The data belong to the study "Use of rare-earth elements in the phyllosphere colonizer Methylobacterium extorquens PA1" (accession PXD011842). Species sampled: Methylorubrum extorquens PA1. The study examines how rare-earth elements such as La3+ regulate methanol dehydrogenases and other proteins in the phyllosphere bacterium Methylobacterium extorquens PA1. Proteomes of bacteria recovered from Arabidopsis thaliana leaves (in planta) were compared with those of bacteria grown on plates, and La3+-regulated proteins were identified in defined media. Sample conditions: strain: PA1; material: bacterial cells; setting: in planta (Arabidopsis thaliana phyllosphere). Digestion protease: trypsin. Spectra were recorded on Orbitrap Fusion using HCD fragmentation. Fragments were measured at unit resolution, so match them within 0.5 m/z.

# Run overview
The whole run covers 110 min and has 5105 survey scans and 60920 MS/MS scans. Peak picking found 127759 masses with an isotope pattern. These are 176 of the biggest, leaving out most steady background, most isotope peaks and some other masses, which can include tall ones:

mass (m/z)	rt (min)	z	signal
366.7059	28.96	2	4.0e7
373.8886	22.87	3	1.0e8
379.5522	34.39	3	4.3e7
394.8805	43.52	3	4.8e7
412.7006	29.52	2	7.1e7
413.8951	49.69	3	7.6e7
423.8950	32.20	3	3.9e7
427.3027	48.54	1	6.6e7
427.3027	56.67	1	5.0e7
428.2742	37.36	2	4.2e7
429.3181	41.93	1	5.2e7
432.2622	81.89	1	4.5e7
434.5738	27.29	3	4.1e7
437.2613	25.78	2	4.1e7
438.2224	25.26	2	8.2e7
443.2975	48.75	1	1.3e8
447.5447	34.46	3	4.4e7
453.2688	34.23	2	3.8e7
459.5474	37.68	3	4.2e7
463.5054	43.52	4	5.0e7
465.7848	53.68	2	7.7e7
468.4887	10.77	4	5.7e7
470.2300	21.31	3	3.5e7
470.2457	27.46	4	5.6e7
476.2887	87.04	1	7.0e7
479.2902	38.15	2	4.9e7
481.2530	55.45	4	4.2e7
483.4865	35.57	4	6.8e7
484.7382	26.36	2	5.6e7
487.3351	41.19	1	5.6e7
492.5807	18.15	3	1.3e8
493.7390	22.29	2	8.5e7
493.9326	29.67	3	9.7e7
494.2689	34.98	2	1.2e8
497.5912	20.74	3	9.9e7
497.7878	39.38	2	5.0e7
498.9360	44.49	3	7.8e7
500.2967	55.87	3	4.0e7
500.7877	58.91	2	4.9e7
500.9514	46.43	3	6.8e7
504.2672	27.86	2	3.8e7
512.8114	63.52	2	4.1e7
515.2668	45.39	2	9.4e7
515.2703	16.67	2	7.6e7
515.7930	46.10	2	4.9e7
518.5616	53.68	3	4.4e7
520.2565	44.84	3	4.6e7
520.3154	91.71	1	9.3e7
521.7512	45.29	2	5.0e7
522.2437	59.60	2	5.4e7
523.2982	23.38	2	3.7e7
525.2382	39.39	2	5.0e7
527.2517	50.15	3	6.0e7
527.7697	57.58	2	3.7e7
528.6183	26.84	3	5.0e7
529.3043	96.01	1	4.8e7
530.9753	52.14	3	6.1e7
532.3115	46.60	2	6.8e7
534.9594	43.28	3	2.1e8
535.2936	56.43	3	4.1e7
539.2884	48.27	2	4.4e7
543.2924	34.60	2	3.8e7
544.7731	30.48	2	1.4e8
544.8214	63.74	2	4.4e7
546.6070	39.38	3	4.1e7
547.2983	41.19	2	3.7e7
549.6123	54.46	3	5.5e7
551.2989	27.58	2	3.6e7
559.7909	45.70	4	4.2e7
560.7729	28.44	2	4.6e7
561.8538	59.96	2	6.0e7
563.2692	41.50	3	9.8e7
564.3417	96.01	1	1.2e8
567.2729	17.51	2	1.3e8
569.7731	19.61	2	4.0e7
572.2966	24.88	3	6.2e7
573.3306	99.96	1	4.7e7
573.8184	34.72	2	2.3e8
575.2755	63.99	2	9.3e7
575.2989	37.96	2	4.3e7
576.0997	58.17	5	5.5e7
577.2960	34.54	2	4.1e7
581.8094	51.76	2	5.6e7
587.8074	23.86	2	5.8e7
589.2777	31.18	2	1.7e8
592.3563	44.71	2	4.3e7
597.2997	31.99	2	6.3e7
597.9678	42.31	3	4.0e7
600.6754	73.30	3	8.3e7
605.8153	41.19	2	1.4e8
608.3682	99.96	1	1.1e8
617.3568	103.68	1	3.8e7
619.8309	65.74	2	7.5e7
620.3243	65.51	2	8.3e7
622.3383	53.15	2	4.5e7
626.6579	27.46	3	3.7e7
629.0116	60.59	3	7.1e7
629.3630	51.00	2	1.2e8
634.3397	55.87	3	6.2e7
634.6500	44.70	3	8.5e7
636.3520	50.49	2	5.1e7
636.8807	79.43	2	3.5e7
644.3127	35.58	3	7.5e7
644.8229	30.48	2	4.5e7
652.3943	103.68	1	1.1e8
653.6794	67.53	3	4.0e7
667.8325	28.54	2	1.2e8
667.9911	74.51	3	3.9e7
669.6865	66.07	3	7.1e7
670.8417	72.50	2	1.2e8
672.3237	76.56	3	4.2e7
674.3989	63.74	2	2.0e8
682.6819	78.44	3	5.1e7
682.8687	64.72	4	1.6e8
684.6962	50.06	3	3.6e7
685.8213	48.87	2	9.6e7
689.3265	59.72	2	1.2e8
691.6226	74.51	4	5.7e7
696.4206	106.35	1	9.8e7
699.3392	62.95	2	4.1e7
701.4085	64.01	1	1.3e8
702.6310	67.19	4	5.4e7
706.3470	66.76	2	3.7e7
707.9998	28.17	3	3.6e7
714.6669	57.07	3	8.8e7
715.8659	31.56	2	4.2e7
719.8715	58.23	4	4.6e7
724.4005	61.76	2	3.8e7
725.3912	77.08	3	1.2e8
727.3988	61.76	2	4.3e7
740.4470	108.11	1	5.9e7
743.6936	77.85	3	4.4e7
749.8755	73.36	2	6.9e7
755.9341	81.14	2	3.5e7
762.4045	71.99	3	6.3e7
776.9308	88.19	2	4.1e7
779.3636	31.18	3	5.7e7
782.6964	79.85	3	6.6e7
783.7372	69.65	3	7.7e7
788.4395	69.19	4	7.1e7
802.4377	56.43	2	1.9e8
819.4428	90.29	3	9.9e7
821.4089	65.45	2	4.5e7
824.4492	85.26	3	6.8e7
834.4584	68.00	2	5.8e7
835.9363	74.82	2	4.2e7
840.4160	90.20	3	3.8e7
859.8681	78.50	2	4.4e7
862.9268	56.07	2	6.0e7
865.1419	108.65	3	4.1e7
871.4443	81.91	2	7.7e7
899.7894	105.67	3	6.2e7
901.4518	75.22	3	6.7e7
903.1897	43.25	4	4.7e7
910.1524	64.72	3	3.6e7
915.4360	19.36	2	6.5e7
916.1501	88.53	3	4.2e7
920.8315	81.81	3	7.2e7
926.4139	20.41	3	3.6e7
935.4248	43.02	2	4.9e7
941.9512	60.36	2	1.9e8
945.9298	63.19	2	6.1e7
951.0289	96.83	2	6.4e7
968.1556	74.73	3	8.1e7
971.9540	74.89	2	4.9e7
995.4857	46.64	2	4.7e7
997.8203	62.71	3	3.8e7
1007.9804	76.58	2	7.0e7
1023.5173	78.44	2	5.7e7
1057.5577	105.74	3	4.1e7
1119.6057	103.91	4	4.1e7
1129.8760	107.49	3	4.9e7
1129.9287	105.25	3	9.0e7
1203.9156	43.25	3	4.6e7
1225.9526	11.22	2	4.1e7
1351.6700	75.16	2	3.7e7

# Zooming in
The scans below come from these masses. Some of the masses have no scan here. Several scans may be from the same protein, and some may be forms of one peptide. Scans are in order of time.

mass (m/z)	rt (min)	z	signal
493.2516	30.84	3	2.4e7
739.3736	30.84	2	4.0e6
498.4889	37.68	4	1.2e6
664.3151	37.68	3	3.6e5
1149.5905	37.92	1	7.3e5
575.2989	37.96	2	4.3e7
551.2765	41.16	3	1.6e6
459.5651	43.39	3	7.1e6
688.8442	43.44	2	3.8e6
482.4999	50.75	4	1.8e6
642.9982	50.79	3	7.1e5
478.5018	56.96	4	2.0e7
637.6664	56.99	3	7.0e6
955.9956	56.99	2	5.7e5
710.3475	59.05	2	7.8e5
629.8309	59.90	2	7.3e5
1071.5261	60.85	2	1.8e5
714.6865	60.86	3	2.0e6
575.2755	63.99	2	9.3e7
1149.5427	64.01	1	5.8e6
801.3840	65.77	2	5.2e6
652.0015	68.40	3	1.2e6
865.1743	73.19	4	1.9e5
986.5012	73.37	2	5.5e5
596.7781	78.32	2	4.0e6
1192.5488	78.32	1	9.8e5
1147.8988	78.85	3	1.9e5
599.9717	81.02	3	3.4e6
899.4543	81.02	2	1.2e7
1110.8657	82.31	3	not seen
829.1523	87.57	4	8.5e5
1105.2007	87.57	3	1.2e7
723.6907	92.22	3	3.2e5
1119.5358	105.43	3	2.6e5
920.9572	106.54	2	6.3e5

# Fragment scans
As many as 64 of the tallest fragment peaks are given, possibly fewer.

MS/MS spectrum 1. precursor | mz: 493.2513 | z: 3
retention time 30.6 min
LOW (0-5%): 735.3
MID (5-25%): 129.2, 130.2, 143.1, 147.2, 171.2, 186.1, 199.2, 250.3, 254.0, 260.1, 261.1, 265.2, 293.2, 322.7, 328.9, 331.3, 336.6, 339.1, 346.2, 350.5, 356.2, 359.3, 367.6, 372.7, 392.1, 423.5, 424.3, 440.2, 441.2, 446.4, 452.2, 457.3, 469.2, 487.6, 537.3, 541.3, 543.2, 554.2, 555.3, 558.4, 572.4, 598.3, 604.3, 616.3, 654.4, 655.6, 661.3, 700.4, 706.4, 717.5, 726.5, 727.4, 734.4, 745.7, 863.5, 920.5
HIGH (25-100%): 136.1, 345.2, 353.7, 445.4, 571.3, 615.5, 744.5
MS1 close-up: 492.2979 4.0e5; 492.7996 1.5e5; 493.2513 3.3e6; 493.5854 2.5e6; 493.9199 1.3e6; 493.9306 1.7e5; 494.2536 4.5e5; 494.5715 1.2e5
Putative IDs:
* GDRQNYEGLGQIK, 0.99
Protein: Methanol dehydrogenase, alpha subunit (mxaF, A0A1P8QPB7, Methylorubrum extorquens)
Peak labels: y1 at 147.2, y2 at 260.1, y4 at 445.4, y5 at 558.4, y6 at 615.5, y7 at 744.5, y7++ at 372.7, b4 at 457.3, b5 at 571.3, b6 at 734.4, b6++ at 367.6, b7 at 863.5, b8 at 920.5, y1-H2O at 129.2, y5-NH3 at 541.3, y7-H2O at 726.5, b4-NH3 at 440.2, b5-NH3 at 554.2, imm(Y) at 136.1, y4 isotope at 446.4, b5-NH3 isotope at 555.3, b5 isotope at 572.4, y6 isotope at 616.3, b6 isotope at 735.3, y7 isotope at 745.7

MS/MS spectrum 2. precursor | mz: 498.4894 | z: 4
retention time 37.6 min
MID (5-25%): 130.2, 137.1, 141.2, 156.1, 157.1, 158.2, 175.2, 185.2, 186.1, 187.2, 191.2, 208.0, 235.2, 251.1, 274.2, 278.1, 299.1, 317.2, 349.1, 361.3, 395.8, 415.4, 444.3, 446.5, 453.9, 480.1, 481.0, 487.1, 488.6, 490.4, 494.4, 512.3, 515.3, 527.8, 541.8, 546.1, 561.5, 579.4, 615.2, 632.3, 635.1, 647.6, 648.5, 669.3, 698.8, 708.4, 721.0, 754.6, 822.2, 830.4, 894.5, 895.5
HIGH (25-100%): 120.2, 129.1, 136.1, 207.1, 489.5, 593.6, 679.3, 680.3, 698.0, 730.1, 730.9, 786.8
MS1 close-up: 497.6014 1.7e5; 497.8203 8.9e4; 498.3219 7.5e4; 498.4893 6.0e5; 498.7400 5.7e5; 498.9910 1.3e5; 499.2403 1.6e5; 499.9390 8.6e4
Putative IDs:
* AYNAITGDYKWEKM[Oxidation]ER, 0.99
Protein: Methanol dehydrogenase, alpha subunit (mxaF, A0A1P8QPB7, Methylorubrum extorquens)
Peak labels: y1 at 175.2, y4 at 579.4, y5 at 708.4, y6 at 894.5, y8++ at 593.6, y10++ at 679.3, y11++ at 730.1, y11+++ at 487.1, y12++ at 786.8, y13++ at 822.2, b2 at 235.2, b3 at 349.1, b5-H2O at 515.3, b12-H2O++ at 698.0, a2 at 207.1, imm(Y) at 136.1, y6 isotope at 895.5

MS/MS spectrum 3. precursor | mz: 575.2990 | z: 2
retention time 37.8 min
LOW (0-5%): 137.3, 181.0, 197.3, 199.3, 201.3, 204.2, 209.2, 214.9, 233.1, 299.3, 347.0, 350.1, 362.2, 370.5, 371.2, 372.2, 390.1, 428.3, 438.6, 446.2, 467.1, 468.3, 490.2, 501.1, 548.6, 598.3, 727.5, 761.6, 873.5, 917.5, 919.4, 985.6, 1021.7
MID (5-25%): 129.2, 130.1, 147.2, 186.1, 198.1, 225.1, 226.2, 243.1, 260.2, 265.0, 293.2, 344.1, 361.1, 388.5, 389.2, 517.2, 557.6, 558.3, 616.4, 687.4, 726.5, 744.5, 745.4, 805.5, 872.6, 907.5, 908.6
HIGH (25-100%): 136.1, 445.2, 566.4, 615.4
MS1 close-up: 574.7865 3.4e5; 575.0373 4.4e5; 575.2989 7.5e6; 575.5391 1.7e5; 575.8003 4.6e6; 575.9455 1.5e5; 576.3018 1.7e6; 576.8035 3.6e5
Against scan 1, this peptide measures about 328.15 Da lighter. Recurring here: scan 1's y1, y2, y4, y5, y6 and y7. Moved by the same mass: scan 1's b5 to 243.1 (b2 here).
Putative IDs:
* QNYEGLGQIK, 0.99
Protein: Methanol dehydrogenase, alpha subunit (mxaF, A0A1P8QPB7, Methylorubrum extorquens)
Peak labels: y1 at 147.2, y2 at 260.2, y3 at 388.5, y4 at 445.2, y5 at 558.3, y6 at 615.4, y7 at 744.5, y8 at 907.5, y9 at 1021.7, b2 at 243.1, y1-H2O at 129.2, y3-NH3 at 371.2, y4-NH3 at 428.3, y6-NH3 at 598.3, y7-H2O at 726.5, b2-H2O at 225.1, b2-NH3 at 226.2, b3-NH3 at 389.2, b4-H2O at 517.2, b6-H2O at 687.4, b9-H2O at 985.6, p-H2O++ at 566.4, imm(Y) at 136.1, b3-NH3 isotope at 390.1, y4 isotope at 446.2, y6 isotope at 616.4, y7-H2O isotope at 727.5, y7 isotope at 745.4, y8 isotope at 908.6

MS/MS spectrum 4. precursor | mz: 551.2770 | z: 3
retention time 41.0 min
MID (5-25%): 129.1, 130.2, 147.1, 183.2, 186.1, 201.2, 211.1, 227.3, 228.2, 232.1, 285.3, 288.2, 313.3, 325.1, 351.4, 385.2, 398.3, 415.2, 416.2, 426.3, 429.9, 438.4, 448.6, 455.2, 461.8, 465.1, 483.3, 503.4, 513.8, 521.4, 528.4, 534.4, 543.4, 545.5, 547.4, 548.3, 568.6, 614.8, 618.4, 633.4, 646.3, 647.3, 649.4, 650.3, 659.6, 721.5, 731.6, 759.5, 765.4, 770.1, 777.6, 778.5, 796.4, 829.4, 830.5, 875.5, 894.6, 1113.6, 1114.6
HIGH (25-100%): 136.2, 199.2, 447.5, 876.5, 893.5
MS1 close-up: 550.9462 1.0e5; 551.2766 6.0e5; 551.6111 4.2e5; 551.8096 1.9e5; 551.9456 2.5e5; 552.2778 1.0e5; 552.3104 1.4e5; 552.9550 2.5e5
Putative IDs:
* IPSGAIGYPM[Oxidation]TYTHK, 0.99
Protein: Methanol dehydrogenase, alpha subunit (mxaF, A0A1P8QPB7, Methylorubrum extorquens)
Peak labels: y1 at 147.1, y3 at 385.2, y6 at 796.4, y7 at 893.5, y7++ at 447.5, y9 at 1113.6, y13++ at 721.5, y14++ at 770.1, y14+++ at 513.8, b2 at 211.1, b5 at 426.3, b8 at 759.5, y1-H2O at 129.1, y7-H2O at 875.5, y7-NH3 at 876.5, y7-H2O++ at 438.4, b6-H2O at 521.4, a2 at 183.2, a5 at 398.3, y5 or y11++ at 649.4, p-H2O+++ at 545.5, imm(Y) at 136.2, y7 isotope at 894.6

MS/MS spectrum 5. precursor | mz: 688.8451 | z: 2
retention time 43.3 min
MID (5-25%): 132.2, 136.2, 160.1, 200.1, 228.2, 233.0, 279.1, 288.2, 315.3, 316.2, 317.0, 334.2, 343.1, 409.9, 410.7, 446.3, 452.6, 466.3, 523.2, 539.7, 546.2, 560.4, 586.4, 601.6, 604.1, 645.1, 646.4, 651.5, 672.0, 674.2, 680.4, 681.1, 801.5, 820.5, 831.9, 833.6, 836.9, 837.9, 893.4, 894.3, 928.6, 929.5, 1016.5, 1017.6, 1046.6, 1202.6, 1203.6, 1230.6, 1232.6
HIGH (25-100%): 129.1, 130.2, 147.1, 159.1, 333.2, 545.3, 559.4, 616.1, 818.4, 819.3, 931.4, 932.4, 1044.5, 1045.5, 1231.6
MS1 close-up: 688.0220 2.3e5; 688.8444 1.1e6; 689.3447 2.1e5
Putative IDs:
* ARDSDTGDLLWK, 0.99
Protein: Methanol dehydrogenase, alpha subunit (mxaF, A0A1P8QPB7, Methylorubrum extorquens)
Peak labels: y1 at 147.1, y2 at 333.2, y3 at 446.3, y4 at 559.4, b2 at 228.2, b3 at 343.1, b5 at 545.3, b6 at 646.4, b8 at 818.4, b8++ at 409.9, b9 at 931.4, b9++ at 466.3, b10 at 1044.5, b11 at 1230.6, y1-H2O at 129.1, y2-NH3 at 316.2, y9-NH3 at 1017.6, a2 at 200.1, a11 at 1202.6, y9-H2O or a10 at 1016.5, imm(W) at 159.1, b5 isotope at 546.2, b8 isotope at 819.3, b10 isotope at 1045.5

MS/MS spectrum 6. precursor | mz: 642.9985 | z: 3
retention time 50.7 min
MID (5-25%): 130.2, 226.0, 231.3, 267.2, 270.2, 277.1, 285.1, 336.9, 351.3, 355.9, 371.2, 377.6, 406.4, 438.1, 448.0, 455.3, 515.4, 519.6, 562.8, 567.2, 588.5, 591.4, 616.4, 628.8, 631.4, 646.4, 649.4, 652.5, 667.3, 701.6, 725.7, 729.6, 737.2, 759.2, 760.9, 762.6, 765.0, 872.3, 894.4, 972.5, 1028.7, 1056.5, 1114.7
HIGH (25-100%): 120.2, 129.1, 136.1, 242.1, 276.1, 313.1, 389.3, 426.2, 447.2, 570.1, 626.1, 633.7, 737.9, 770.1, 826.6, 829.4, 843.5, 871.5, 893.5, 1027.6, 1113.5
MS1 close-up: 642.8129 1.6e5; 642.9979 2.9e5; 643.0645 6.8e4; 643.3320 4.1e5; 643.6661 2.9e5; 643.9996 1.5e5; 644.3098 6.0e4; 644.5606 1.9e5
Relative to scan 4, the neutral mass is about 275.16 Da heavier. Shared peaks include that scan's y7, y7++, y9 and y14++.
Putative IDs:
* FKIPSGAIGYPM[Oxidation]TYTHK, 0.90
Protein: Methanol dehydrogenase, alpha subunit (mxaF, A0A1P8QPB7, Methylorubrum extorquens)
Peak labels: y5 at 649.4, y7 at 893.5, y7++ at 447.2, y8 at 1056.5, y9 at 1113.5, y14++ at 770.1, y15++ at 826.6, b2 at 276.1, b3 at 389.3, b7++ at 351.3, b9 at 871.5, y1-H2O at 129.1, y2-NH3 at 267.2, b3-H2O at 371.2, imm(F) at 120.2, imm(Y) at 136.1, b9 isotope at 872.3, y7 isotope at 894.4, y9 isotope at 1114.7

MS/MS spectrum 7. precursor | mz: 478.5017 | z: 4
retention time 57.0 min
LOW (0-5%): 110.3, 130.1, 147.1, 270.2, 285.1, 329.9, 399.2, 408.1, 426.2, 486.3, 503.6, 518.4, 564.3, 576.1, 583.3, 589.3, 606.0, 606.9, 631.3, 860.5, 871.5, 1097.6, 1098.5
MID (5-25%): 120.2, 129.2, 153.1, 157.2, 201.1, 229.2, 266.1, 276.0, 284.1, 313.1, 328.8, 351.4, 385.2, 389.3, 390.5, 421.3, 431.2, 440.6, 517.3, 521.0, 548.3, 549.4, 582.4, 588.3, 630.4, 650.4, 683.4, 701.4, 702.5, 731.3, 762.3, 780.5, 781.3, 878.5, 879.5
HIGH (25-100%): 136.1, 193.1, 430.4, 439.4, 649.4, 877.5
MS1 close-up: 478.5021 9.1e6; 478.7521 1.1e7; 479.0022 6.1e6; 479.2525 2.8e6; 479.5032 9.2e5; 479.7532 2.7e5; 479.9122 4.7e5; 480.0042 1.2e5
Against scan 6, this peptide measures about 16.00 Da lighter. Recurring here: scan 6's b3, b9 and y5. Moved by the same mass, divided by the ion's charge: that scan's y7 to 877.5, y7++ to 439.4, y9 to 1097.6.
Putative IDs:
* FKIPSGAIGYPMTYTHK, 0.99
Protein: Methanol dehydrogenase, alpha subunit (mxaF, A0A1P8QPB7, Methylorubrum extorquens)
Peak labels: y1 at 147.1, y2 at 284.1, y3 at 385.2, y3++ at 193.1, y4 at 548.3, y5 at 649.4, y6 at 780.5, y7 at 877.5, y7++ at 439.4, y8++ at 521.0, y9 at 1097.6, y9++ at 549.4, y10++ at 606.0, b3 at 389.3, b4 at 486.3, b6 at 630.4, b7 at 701.4, b9 at 871.5, y1-H2O at 129.2, b7-H2O at 683.4, imm(F) at 120.2, imm(Y) at 136.1, y5 isotope at 650.4, b7 isotope at 702.5, y6 isotope at 781.3, y7 isotope at 878.5

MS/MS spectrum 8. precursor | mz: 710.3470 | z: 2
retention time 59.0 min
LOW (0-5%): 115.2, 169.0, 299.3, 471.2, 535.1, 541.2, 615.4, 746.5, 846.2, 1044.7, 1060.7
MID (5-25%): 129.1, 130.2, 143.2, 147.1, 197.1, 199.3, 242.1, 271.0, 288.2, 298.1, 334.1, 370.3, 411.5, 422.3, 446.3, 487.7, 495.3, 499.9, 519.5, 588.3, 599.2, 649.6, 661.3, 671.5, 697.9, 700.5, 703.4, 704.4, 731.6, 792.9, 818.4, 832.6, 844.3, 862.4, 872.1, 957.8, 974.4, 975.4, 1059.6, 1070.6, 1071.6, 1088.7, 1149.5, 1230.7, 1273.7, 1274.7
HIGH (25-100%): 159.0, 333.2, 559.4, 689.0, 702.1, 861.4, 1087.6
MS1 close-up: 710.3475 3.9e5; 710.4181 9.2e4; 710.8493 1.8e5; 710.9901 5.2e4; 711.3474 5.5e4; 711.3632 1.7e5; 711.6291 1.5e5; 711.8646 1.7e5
Putative IDs:
* [Carbamyl]-ARDSDTGDLLWK, 0.45
* something unlisted, 0.55
Protein: Methanol dehydrogenase, alpha subunit (mxaF, A0A1P8QPB7, Methylorubrum extorquens), if the peptide is right
Peak labels: y1 at 147.1, y2 at 333.2, y3 at 446.3, y4 at 559.4, y6 at 731.6, y7 at 832.6, y10 at 1149.5, b1 at 115.2, b2 at 271.0, b5 at 588.3, b7 at 746.5, b8 at 861.4, b9 at 974.4, b10 at 1087.6, b11 at 1273.7, y1-H2O at 129.1, b6-H2O at 671.5, b8-NH3 at 844.3, b10-NH3 at 1070.6, a6 at 661.3, a10 at 1059.6, imm(W) at 159.0, b8 isotope at 862.4, b9 isotope at 975.4, b10-NH3 isotope at 1071.6, b10 isotope at 1088.7, b11 isotope at 1274.7

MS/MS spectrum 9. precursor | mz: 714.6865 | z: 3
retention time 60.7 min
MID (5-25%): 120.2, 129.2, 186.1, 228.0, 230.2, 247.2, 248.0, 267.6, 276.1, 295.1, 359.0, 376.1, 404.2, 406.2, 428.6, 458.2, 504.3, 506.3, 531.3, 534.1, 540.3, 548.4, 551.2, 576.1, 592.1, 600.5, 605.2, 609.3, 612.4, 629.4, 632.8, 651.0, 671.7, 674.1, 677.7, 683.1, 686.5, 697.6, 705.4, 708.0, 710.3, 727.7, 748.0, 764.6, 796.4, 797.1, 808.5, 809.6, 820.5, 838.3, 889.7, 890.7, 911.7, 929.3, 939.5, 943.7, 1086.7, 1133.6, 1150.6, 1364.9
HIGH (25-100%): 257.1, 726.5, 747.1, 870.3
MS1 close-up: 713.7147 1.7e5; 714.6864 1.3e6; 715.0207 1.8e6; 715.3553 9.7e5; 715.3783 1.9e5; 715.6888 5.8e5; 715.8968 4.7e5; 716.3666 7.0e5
Putative IDs:
* AGQFFVGATLNM[Oxidation]YPGPKGDR, 0.99
Protein: Methanol dehydrogenase, alpha subunit (mxaF, A0A1P8QPB7, Methylorubrum extorquens)
Peak labels: y6 at 629.4, y7 at 726.5, y10 at 1150.6, y10++ at 576.1, y11++ at 632.8, y12 at 1364.9, y12++ at 683.1, y14++ at 747.1, y15++ at 796.4, y16++ at 870.3, y17++ at 943.7, b2 at 129.2, b3 at 257.1, b4 at 404.2, b5 at 551.2, y4-NH3 at 458.2, y6-NH3 at 612.4, y12-H2O++ at 674.1, a4 at 376.1, b17-H2O++ or y8 at 889.7, imm(F) at 120.2

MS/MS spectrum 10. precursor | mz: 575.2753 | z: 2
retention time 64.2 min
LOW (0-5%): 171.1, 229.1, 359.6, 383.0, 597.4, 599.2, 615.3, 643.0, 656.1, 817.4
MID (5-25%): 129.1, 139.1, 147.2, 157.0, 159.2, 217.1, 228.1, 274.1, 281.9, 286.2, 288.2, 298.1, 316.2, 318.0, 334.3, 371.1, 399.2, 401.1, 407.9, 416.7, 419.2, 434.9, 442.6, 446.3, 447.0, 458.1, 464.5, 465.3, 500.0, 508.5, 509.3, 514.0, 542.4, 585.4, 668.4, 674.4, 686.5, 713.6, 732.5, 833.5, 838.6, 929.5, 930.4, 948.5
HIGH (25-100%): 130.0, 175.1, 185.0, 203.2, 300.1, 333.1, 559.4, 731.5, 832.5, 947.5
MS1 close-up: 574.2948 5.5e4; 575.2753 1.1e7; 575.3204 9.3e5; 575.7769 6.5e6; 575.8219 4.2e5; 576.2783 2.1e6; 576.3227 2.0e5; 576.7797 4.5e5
Relative to scan 5, this peptide measures about 227.14 Da lighter. Recurring here: scan 5's y1, y2, y3 and y4. Moved by the same mass: scan 5's b5 to 318.0 (b3 here), b6 to 419.2 (b4 here), b10 to 817.4 (b8 here).
Putative IDs:
* DSDTGDLLWK, 0.99
Protein: Methanol dehydrogenase, alpha subunit (mxaF, A0A1P8QPB7, Methylorubrum extorquens)
Peak labels: y1 at 147.2, y2 at 333.1, y3 at 446.3, y4 at 559.4, y5 at 674.4, y6 at 731.5, y7 at 832.5, y7++ at 416.7, y8 at 947.5, b2 at 203.2, b3 at 318.0, b4 at 419.2, b8 at 817.4, y1-H2O at 129.1, y2-NH3 at 316.2, y4-NH3 at 542.4, y7-H2O++ at 407.9, y8-H2O at 929.5, y8-H2O++ at 465.3, b2-H2O at 185.0, b3-H2O at 300.1, b4-H2O at 401.1, b5-H2O at 458.1, a2 at 175.1, imm(W) at 159.2, y6 isotope at 732.5, y7 isotope at 833.5, y8 isotope at 948.5

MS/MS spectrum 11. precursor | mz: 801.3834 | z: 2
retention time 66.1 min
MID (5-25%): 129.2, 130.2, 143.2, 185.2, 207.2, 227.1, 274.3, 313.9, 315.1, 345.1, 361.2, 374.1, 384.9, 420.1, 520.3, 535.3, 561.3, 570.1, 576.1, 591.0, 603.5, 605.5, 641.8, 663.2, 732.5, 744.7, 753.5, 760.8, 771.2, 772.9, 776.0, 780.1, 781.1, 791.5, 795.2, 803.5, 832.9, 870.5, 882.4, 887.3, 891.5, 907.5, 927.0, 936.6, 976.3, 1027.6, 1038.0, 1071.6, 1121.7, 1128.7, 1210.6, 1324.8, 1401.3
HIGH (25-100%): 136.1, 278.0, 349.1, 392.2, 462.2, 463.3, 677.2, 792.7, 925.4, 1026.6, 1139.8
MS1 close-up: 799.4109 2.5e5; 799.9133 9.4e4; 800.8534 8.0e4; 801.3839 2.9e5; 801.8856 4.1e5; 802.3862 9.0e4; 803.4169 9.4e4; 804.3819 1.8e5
Putative IDs:
* [Carbamyl]-AYNAITGDYKWEK, 0.85
* something unlisted, 0.15
Protein: Methanol dehydrogenase, alpha subunit (mxaF, A0A1P8QPB7, Methylorubrum extorquens)
Peak labels: y3 at 462.2, y5 at 753.5, y7 at 925.4, y8 at 1026.6, y9 at 1139.8, y10 at 1210.6, y11 at 1324.8, y11++ at 663.2, y12++ at 744.7, b2 at 278.0, b3 at 392.2, b4 at 463.3, b5 at 576.1, b6 at 677.2, y1-H2O at 129.2, y7-H2O at 907.5, b3-H2O at 374.1, p-H2O++ at 792.7, imm(Y) at 136.1, y8 isotope at 1027.6

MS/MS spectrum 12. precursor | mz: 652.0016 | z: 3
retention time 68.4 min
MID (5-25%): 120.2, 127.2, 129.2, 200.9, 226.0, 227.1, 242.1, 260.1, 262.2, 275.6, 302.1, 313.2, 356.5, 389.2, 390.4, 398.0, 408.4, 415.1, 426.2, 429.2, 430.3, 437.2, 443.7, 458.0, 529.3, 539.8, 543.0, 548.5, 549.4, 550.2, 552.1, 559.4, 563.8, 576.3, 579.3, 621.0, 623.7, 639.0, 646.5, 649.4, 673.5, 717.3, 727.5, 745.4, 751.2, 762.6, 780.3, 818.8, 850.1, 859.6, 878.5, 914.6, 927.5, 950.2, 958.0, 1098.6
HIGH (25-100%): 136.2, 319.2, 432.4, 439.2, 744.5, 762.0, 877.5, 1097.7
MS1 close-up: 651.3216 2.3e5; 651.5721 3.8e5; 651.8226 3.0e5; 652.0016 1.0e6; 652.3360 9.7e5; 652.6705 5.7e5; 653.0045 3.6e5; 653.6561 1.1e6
Against scan 7, this peptide measures about 43.01 Da heavier. The peaks in common include that scan's y4, y5, y7, y7++ and y9. Moved by the same mass: that scan's b3 to 432.4, b4 to 529.3, b6 to 673.5, b7 to 744.5, b9 to 914.6.
Putative IDs:
* [Carbamyl]-FKIPSGAIGYPMTYTHK, 0.85
* something unlisted, 0.15
Protein: Methanol dehydrogenase, alpha subunit (mxaF, A0A1P8QPB7, Methylorubrum extorquens)
Peak labels: y4 at 548.5, y5 at 649.4, y7 at 877.5, y7++ at 439.2, y9 at 1097.7, y14++ at 762.0, y15++ at 818.8, b2 at 319.2, b3 at 432.4, b4 at 529.3, b6 at 673.5, b7 at 744.5, b9 at 914.6, b9++ at 458.0, y1-H2O at 129.2, imm(F) at 120.2, imm(Y) at 136.2, b7 isotope at 745.4, y7 isotope at 878.5, y9 isotope at 1098.6

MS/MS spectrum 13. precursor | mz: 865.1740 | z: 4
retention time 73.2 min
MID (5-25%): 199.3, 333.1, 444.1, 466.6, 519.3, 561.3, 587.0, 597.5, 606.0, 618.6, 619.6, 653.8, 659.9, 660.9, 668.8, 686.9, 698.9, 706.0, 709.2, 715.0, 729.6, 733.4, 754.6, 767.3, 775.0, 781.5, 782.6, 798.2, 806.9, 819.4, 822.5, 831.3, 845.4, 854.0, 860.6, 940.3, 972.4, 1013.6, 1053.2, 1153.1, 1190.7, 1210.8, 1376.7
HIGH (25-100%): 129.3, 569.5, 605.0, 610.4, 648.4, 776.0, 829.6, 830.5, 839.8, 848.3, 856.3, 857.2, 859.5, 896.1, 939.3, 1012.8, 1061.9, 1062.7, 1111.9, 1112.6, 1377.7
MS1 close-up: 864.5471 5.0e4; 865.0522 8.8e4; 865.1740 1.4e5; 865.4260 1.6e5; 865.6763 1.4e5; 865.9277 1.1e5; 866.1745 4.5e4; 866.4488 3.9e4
Putative IDs:
* KLANYTQM[Oxidation]GGGVVVFSLDGKGPYDDPNVGEWK, 0.90
Protein: Methanol dehydrogenase, alpha subunit (mxaF, A0A1P8QPB7, Methylorubrum extorquens)
Peak labels: y2 at 333.1, y4 at 519.3, y5 at 618.6, y7 at 829.6, y12 at 1376.7, y14++ at 781.5, y16+++ at 597.5, y17++ at 939.3, y18++ at 1012.8, y20++ at 1111.9, b7 at 819.4, b11++ at 569.5, b13++ at 668.8, y1-H2O at 129.3, y19-H2O++ at 1053.2, y7 isotope at 830.5

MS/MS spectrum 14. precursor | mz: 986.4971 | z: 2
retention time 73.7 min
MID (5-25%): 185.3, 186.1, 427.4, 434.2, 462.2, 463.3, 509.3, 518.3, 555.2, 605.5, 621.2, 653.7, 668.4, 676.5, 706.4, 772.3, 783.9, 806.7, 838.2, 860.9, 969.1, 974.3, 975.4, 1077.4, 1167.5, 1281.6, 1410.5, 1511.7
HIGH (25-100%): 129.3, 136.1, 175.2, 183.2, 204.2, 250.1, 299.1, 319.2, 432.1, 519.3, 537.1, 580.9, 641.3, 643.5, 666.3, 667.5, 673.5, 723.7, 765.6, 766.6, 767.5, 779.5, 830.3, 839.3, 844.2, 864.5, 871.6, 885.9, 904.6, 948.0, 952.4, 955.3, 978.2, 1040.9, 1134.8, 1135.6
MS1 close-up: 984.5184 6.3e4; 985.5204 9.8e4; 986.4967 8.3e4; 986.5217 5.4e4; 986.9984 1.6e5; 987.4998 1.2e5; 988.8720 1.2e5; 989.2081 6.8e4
Putative IDs:
* LANYTQM[Oxidation]GGGVVVFSLDGK, 0.99
Protein: Methanol dehydrogenase, alpha subunit (mxaF, A0A1P8QPB7, Methylorubrum extorquens)
Peak labels: y2 at 204.2, y3 at 319.2, y4 at 432.1, y5 at 519.3, y6 at 666.3, y7 at 765.6, y8 at 864.5, y12 at 1134.8, y13 at 1281.6, y13++ at 641.3, b2 at 185.3, b3 at 299.1, b4 at 462.2, b9 at 952.4, b6-H2O at 673.5, a4 at 434.2, imm(Y) at 136.1, y6 isotope at 667.5, y7 isotope at 766.6

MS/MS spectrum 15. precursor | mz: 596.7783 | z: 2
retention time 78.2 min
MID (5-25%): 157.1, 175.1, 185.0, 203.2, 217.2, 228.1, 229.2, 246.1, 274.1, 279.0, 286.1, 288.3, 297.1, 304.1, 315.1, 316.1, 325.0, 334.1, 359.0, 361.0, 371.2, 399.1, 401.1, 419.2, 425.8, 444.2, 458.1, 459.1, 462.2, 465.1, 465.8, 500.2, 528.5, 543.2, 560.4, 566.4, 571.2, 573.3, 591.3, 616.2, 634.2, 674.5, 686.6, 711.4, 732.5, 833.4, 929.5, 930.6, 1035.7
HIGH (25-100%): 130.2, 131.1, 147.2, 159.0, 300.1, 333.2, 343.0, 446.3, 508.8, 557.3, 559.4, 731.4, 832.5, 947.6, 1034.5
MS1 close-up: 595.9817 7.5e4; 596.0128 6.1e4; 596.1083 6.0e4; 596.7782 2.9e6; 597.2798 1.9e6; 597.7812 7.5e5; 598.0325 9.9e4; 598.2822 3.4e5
Relative to scan 10, the neutral mass is about 43.01 Da heavier. Shared peaks include that scan's y1, y2, y3, y4, y5, y6, y7 and y8. Moved by the same mass: that scan's b2 to 246.1, b3 to 361.0, b4 to 462.2.
Putative IDs:
* [Carbamyl]-DSDTGDLLWK, 0.90
Protein: Methanol dehydrogenase, alpha subunit (mxaF, A0A1P8QPB7, Methylorubrum extorquens)
Peak labels: y1 at 147.2, y2 at 333.2, y3 at 446.3, y4 at 559.4, y5 at 674.5, y6 at 731.4, y7 at 832.5, y8 at 947.6, y9 at 1034.5, b2 at 246.1, b3 at 361.0, b4 at 462.2, b6 at 634.2, y2-H2O at 315.1, b2-H2O at 228.1, b3-H2O at 343.0, b4-H2O at 444.2, b6-H2O at 616.2, a1 at 131.1, y4 isotope at 560.4, y6 isotope at 732.5, y7 isotope at 833.4

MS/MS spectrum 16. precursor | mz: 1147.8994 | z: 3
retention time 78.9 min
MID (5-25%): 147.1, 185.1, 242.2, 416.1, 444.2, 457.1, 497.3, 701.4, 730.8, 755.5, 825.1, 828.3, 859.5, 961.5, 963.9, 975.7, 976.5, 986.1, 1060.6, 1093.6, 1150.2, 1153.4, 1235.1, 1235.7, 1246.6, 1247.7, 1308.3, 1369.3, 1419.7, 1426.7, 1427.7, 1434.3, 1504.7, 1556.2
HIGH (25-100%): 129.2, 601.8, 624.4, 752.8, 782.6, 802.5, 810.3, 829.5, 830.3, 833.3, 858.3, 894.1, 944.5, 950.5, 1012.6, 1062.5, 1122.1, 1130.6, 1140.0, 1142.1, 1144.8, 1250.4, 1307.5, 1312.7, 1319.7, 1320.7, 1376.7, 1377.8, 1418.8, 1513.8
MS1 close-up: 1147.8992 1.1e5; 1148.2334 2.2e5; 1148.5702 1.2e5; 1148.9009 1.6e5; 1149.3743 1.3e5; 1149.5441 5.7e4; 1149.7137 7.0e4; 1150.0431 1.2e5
Putative IDs:
* KLANYTQMGGGVVVFSLDGKGPYDDPNVGEWK, 0.90
Protein: Methanol dehydrogenase, alpha subunit (mxaF, A0A1P8QPB7, Methylorubrum extorquens)
Peak labels: y1 at 147.1, y7 at 829.5, y8 at 944.5, y13 at 1504.7, y13++ at 752.8, y18++ at 1012.6, y24++ at 1246.6, y27++ at 1426.7, b2 at 242.2, b8 at 950.5, b14 at 1418.8, b25++ at 1307.5, y1-H2O at 129.2, y3-H2O at 444.2, b7-NH3 at 802.5, y19++ or b21++ at 1062.5, a11 or b31-H2O+++ at 1093.6, b13 or y11 at 1319.7, p-H2O+++ at 1142.1, y7 isotope at 830.3, b14 isotope at 1419.7

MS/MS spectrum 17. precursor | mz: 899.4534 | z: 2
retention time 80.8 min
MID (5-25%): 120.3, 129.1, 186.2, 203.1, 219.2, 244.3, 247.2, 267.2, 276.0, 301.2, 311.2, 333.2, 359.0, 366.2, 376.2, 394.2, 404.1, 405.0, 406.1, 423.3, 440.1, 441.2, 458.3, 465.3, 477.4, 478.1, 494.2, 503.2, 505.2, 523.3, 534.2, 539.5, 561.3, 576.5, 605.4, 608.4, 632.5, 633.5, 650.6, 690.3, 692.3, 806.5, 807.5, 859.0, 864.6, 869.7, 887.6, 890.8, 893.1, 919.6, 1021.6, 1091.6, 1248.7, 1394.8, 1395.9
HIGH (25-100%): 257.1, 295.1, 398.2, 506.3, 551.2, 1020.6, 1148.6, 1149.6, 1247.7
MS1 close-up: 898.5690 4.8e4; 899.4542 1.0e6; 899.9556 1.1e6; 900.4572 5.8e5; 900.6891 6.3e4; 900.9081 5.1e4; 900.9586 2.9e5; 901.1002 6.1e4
Compared with scan 9, the neutral mass is about 344.15 Da lighter. Shared peaks include that scan's b2, b3, b4 and b5. Moved by the same mass: scan 9's y10 to 806.5 (y7 here), y12 to 1020.6 (y9 here).
Putative IDs:
* AGQFFVGATLNMYPGPK, 0.99
Protein: Methanol dehydrogenase, alpha subunit (mxaF, A0A1P8QPB7, Methylorubrum extorquens)
Peak labels: y2 at 244.3, y3 at 301.2, y4 at 398.2, y5 at 561.3, y6 at 692.3, y7 at 806.5, y8 at 919.6, y9 at 1020.6, y10 at 1091.6, y11 at 1148.6, y12 at 1247.7, y13 at 1394.8, b2 at 129.1, b3 at 257.1, b4 at 404.1, b5 at 551.2, b6 at 650.6, b5-NH3 at 534.2, b6-NH3 at 633.5, b7-NH3 at 690.3, a4 at 376.2, a5 at 523.3, p-H2O++ at 890.8, imm(F) at 120.3, b4 isotope at 405.0, y7 isotope at 807.5, y9 isotope at 1021.6, y11 isotope at 1149.6, y12 isotope at 1248.7, y13 isotope at 1395.9

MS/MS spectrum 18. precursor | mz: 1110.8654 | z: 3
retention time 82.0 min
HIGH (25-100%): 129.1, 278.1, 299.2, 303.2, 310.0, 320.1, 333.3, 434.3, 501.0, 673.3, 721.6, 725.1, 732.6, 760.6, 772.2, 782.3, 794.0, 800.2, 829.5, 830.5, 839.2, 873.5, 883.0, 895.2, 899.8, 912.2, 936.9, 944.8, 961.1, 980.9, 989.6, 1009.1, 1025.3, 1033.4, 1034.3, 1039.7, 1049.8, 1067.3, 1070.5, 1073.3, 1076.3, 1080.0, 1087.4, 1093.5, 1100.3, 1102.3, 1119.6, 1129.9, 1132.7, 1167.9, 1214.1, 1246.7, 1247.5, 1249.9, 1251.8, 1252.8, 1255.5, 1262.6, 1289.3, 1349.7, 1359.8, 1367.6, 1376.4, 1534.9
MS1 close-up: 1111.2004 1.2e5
Putative IDs:
* LANYTQM[Oxidation]GGGVVVFSLDGKGPYDDPNVGEWK as its M+1 isotope, 0.70
* something unlisted, 0.30
Protein: Methanol dehydrogenase, alpha subunit (mxaF, A0A1P8QPB7, Methylorubrum extorquens), if the peptide is right
Peak labels: y2 at 333.3, y7 at 829.5, y12 at 1376.4, y15++ at 839.2, y24++ at 1246.7, b3 at 299.2, b10 at 1009.1, y20-H2O++ at 1102.3, b8 or y16++ at 895.2, y7 isotope at 830.5

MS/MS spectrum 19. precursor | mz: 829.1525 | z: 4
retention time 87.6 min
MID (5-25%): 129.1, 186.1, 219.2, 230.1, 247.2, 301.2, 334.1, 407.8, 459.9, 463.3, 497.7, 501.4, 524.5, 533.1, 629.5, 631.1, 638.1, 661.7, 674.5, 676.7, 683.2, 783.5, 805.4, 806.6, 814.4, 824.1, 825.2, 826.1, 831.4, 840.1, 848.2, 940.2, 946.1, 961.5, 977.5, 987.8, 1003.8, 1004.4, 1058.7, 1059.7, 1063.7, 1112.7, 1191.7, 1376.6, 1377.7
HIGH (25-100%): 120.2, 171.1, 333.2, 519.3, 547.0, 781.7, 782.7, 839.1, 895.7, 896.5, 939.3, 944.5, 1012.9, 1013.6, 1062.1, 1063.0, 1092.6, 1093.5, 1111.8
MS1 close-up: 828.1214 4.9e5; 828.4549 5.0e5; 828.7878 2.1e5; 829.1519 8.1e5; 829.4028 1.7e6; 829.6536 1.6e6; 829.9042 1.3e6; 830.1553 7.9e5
Against scan 13, the neutral mass is about 144.09 Da lighter. Recurring here: that scan's y2, y4, y14++, y17++, y18++ and y20++.
Putative IDs:
* LANYTQMGGGVVVFSLDGKGPYDDPNVGEWK, 0.90
Protein: Methanol dehydrogenase, alpha subunit (mxaF, A0A1P8QPB7, Methylorubrum extorquens)
Peak labels: y2 at 333.2, y4 at 519.3, y8 at 944.5, y9 at 1059.7, y14++ at 781.7, y15++ at 839.1, y16++ at 895.7, y17++ at 939.3, y18++ at 1012.9, y19++ at 1062.1, y20++ at 1111.8, b11 at 1092.6, b12 at 1191.7, y1-H2O at 129.1, b7-NH3 at 805.4, b18-H2O++ at 896.5, y12 or y26++ at 1376.6, imm(F) at 120.2, b11 isotope at 1093.5

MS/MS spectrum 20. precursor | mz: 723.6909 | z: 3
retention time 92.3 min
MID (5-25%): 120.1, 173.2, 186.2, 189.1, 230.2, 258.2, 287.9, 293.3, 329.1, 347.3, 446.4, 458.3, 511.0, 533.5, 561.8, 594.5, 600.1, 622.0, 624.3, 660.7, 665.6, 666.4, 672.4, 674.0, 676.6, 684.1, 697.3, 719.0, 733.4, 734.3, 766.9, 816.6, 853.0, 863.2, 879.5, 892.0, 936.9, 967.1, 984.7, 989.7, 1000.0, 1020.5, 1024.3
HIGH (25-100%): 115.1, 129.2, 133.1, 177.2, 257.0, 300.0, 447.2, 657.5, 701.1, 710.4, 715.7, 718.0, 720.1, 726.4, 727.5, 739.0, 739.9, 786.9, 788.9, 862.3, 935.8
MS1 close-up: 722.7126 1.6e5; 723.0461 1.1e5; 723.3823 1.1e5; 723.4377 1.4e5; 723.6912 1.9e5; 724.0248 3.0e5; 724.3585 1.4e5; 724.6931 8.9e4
Putative IDs:
* [Carbamyl]-AGQFFVGATLNMYPGPKGDR, 0.80
* something unlisted, 0.20
Protein: Methanol dehydrogenase, alpha subunit (mxaF, A0A1P8QPB7, Methylorubrum extorquens), if the peptide is right
Peak labels: y3 at 347.3, y7 at 726.4, y9 at 1020.5, y9++ at 511.0, y13++ at 710.4, y14++ at 739.0, y15++ at 788.9, y16++ at 862.3, y17++ at 935.8, y18++ at 1000.0, b1 at 115.1, b3 at 300.0, b4 at 447.2, b5 at 594.5, y3-H2O at 329.1, y4-NH3 at 458.3, b7-NH3 at 733.4, y11++ or y17+++ at 624.3, p-H2O+++ at 718.0, imm(F) at 120.1, y7 isotope at 727.5

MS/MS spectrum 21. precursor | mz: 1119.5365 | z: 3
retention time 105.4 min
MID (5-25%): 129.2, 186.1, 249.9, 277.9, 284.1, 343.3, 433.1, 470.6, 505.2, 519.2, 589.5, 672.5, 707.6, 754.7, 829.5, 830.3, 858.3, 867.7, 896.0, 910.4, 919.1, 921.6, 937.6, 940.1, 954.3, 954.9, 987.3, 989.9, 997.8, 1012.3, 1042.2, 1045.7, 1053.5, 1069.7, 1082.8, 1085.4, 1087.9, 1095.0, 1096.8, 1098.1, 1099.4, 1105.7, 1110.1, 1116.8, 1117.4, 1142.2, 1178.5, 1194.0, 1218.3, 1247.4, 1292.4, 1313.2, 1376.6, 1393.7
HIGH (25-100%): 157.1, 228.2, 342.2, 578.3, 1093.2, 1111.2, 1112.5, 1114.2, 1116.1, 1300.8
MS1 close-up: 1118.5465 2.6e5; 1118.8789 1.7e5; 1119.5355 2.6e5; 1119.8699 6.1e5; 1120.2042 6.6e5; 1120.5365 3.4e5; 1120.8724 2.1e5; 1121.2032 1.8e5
Putative IDs:
* [Carbamyl]-LANYTQMGGGVVVFSLDGKGPYDDPNVGEWK, 0.40
* something unlisted, 0.60
Protein: Methanol dehydrogenase, alpha subunit (mxaF, A0A1P8QPB7, Methylorubrum extorquens), if the peptide is right
Peak labels: y4 at 519.2, y7 at 829.5, y12 at 1376.6, y20++ at 1111.2, y23++ at 1218.3, b1 at 157.1, b2 at 228.2, b3 at 342.2, b4 at 505.2, b25++ at 1313.2, b11-H2O at 1117.4, a5 at 578.3, a1 or y1-H2O at 129.2

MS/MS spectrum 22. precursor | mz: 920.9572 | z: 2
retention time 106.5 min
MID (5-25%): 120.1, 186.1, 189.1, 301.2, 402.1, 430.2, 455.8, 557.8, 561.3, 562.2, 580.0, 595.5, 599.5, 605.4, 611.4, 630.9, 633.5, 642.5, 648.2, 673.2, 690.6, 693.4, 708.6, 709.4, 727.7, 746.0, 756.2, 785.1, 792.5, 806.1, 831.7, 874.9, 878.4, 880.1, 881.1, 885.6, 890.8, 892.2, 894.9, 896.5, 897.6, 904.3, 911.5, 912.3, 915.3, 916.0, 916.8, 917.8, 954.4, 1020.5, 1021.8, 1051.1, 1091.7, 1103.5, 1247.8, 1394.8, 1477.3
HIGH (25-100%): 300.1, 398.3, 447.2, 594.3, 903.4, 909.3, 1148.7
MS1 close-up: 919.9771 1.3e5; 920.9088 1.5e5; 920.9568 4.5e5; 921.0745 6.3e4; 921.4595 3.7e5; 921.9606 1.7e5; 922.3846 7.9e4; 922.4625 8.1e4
Relative to scan 17, this peptide measures about 43.01 Da heavier. Shared peaks include that scan's y3, y4, y5, y9, y10, y11, y12 and y13. Shifted by that mass: that scan's b3 to 300.1, b4 to 447.2, b5 to 594.3, b6 to 693.4.
Putative IDs:
* [Carbamyl]-AGQFFVGATLNMYPGPK, 0.80
* something unlisted, 0.20
Protein: Methanol dehydrogenase, alpha subunit (mxaF, A0A1P8QPB7, Methylorubrum extorquens), if the peptide is right
Peak labels: y3 at 301.2, y4 at 398.3, y5 at 561.3, y9 at 1020.5, y10 at 1091.7, y11 at 1148.7, y12 at 1247.8, y13 at 1394.8, b3 at 300.1, b4 at 447.2, b5 at 594.3, b6 at 693.4, b4-NH3 at 430.2, imm(F) at 120.1

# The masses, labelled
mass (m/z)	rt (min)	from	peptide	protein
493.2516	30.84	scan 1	GDRQNYEGLGQIK	mxaF
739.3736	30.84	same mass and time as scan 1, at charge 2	GDRQNYEGLGQIK	mxaF
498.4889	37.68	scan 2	AYNAITGDYKWEKM[Oxidation]ER	mxaF
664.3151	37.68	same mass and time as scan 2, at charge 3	AYNAITGDYKWEKM[Oxidation]ER	mxaF
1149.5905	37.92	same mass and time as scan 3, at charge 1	QNYEGLGQIK	mxaF
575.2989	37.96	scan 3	QNYEGLGQIK	mxaF
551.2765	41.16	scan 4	IPSGAIGYPM[Oxidation]TYTHK	mxaF
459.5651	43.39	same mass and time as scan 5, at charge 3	ARDSDTGDLLWK	mxaF
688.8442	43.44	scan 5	ARDSDTGDLLWK	mxaF
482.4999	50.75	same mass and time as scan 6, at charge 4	FKIPSGAIGYPM[Oxidation]TYTHK	mxaF
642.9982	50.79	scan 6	FKIPSGAIGYPM[Oxidation]TYTHK	mxaF
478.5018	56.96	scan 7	FKIPSGAIGYPMTYTHK	mxaF
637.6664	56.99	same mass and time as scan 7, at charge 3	FKIPSGAIGYPMTYTHK	mxaF
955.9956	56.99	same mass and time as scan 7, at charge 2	FKIPSGAIGYPMTYTHK	mxaF
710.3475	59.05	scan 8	[Carbamyl]-ARDSDTGDLLWK (only a guess)	mxaF, if the peptide is right
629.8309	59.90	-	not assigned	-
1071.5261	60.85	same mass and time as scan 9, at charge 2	AGQFFVGATLNM[Oxidation]YPGPKGDR	mxaF
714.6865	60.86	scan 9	AGQFFVGATLNM[Oxidation]YPGPKGDR	mxaF
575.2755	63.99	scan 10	DSDTGDLLWK	mxaF
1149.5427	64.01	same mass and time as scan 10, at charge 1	DSDTGDLLWK	mxaF
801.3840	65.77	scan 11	[Carbamyl]-AYNAITGDYKWEK	mxaF
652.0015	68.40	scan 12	[Carbamyl]-FKIPSGAIGYPMTYTHK	mxaF
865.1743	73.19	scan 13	KLANYTQM[Oxidation]GGGVVVFSLDGKGPYDDPNVGEWK	mxaF
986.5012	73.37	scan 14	LANYTQM[Oxidation]GGGVVVFSLDGK	mxaF
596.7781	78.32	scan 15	[Carbamyl]-DSDTGDLLWK	mxaF
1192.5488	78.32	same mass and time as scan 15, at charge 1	[Carbamyl]-DSDTGDLLWK	mxaF
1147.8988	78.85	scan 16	KLANYTQMGGGVVVFSLDGKGPYDDPNVGEWK	mxaF
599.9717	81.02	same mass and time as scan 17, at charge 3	AGQFFVGATLNMYPGPK	mxaF
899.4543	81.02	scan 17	AGQFFVGATLNMYPGPK	mxaF
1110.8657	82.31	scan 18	LANYTQM[Oxidation]GGGVVVFSLDGKGPYDDPNVGEWK as its M+1 isotope (uncertain)	mxaF, if the peptide is right
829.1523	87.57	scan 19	LANYTQMGGGVVVFSLDGKGPYDDPNVGEWK	mxaF
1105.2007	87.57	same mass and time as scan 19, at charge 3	LANYTQMGGGVVVFSLDGKGPYDDPNVGEWK	mxaF
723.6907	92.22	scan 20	[Carbamyl]-AGQFFVGATLNMYPGPKGDR (uncertain)	mxaF, if the peptide is right
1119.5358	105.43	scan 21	[Carbamyl]-LANYTQMGGGVVVFSLDGKGPYDDPNVGEWK (only a guess)	mxaF, if the peptide is right
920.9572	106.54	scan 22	[Carbamyl]-AGQFFVGATLNMYPGPK (uncertain)	mxaF, if the peptide is right

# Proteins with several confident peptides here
- Scans 1, 2, 3, 4, 5, 6, 7, 9, 10, 11, 12, 13, 14, 15, 16, 17 and 19: 13 peptides of Methanol dehydrogenase, alpha subunit (mxaF, A0A1P8QPB7, Methylorubrum extorquens). These scans cover residues 454-499, 525-553 and 591-622 of its 626 residues. Scans 8, 18, 20, 21 and 22 may belong here too.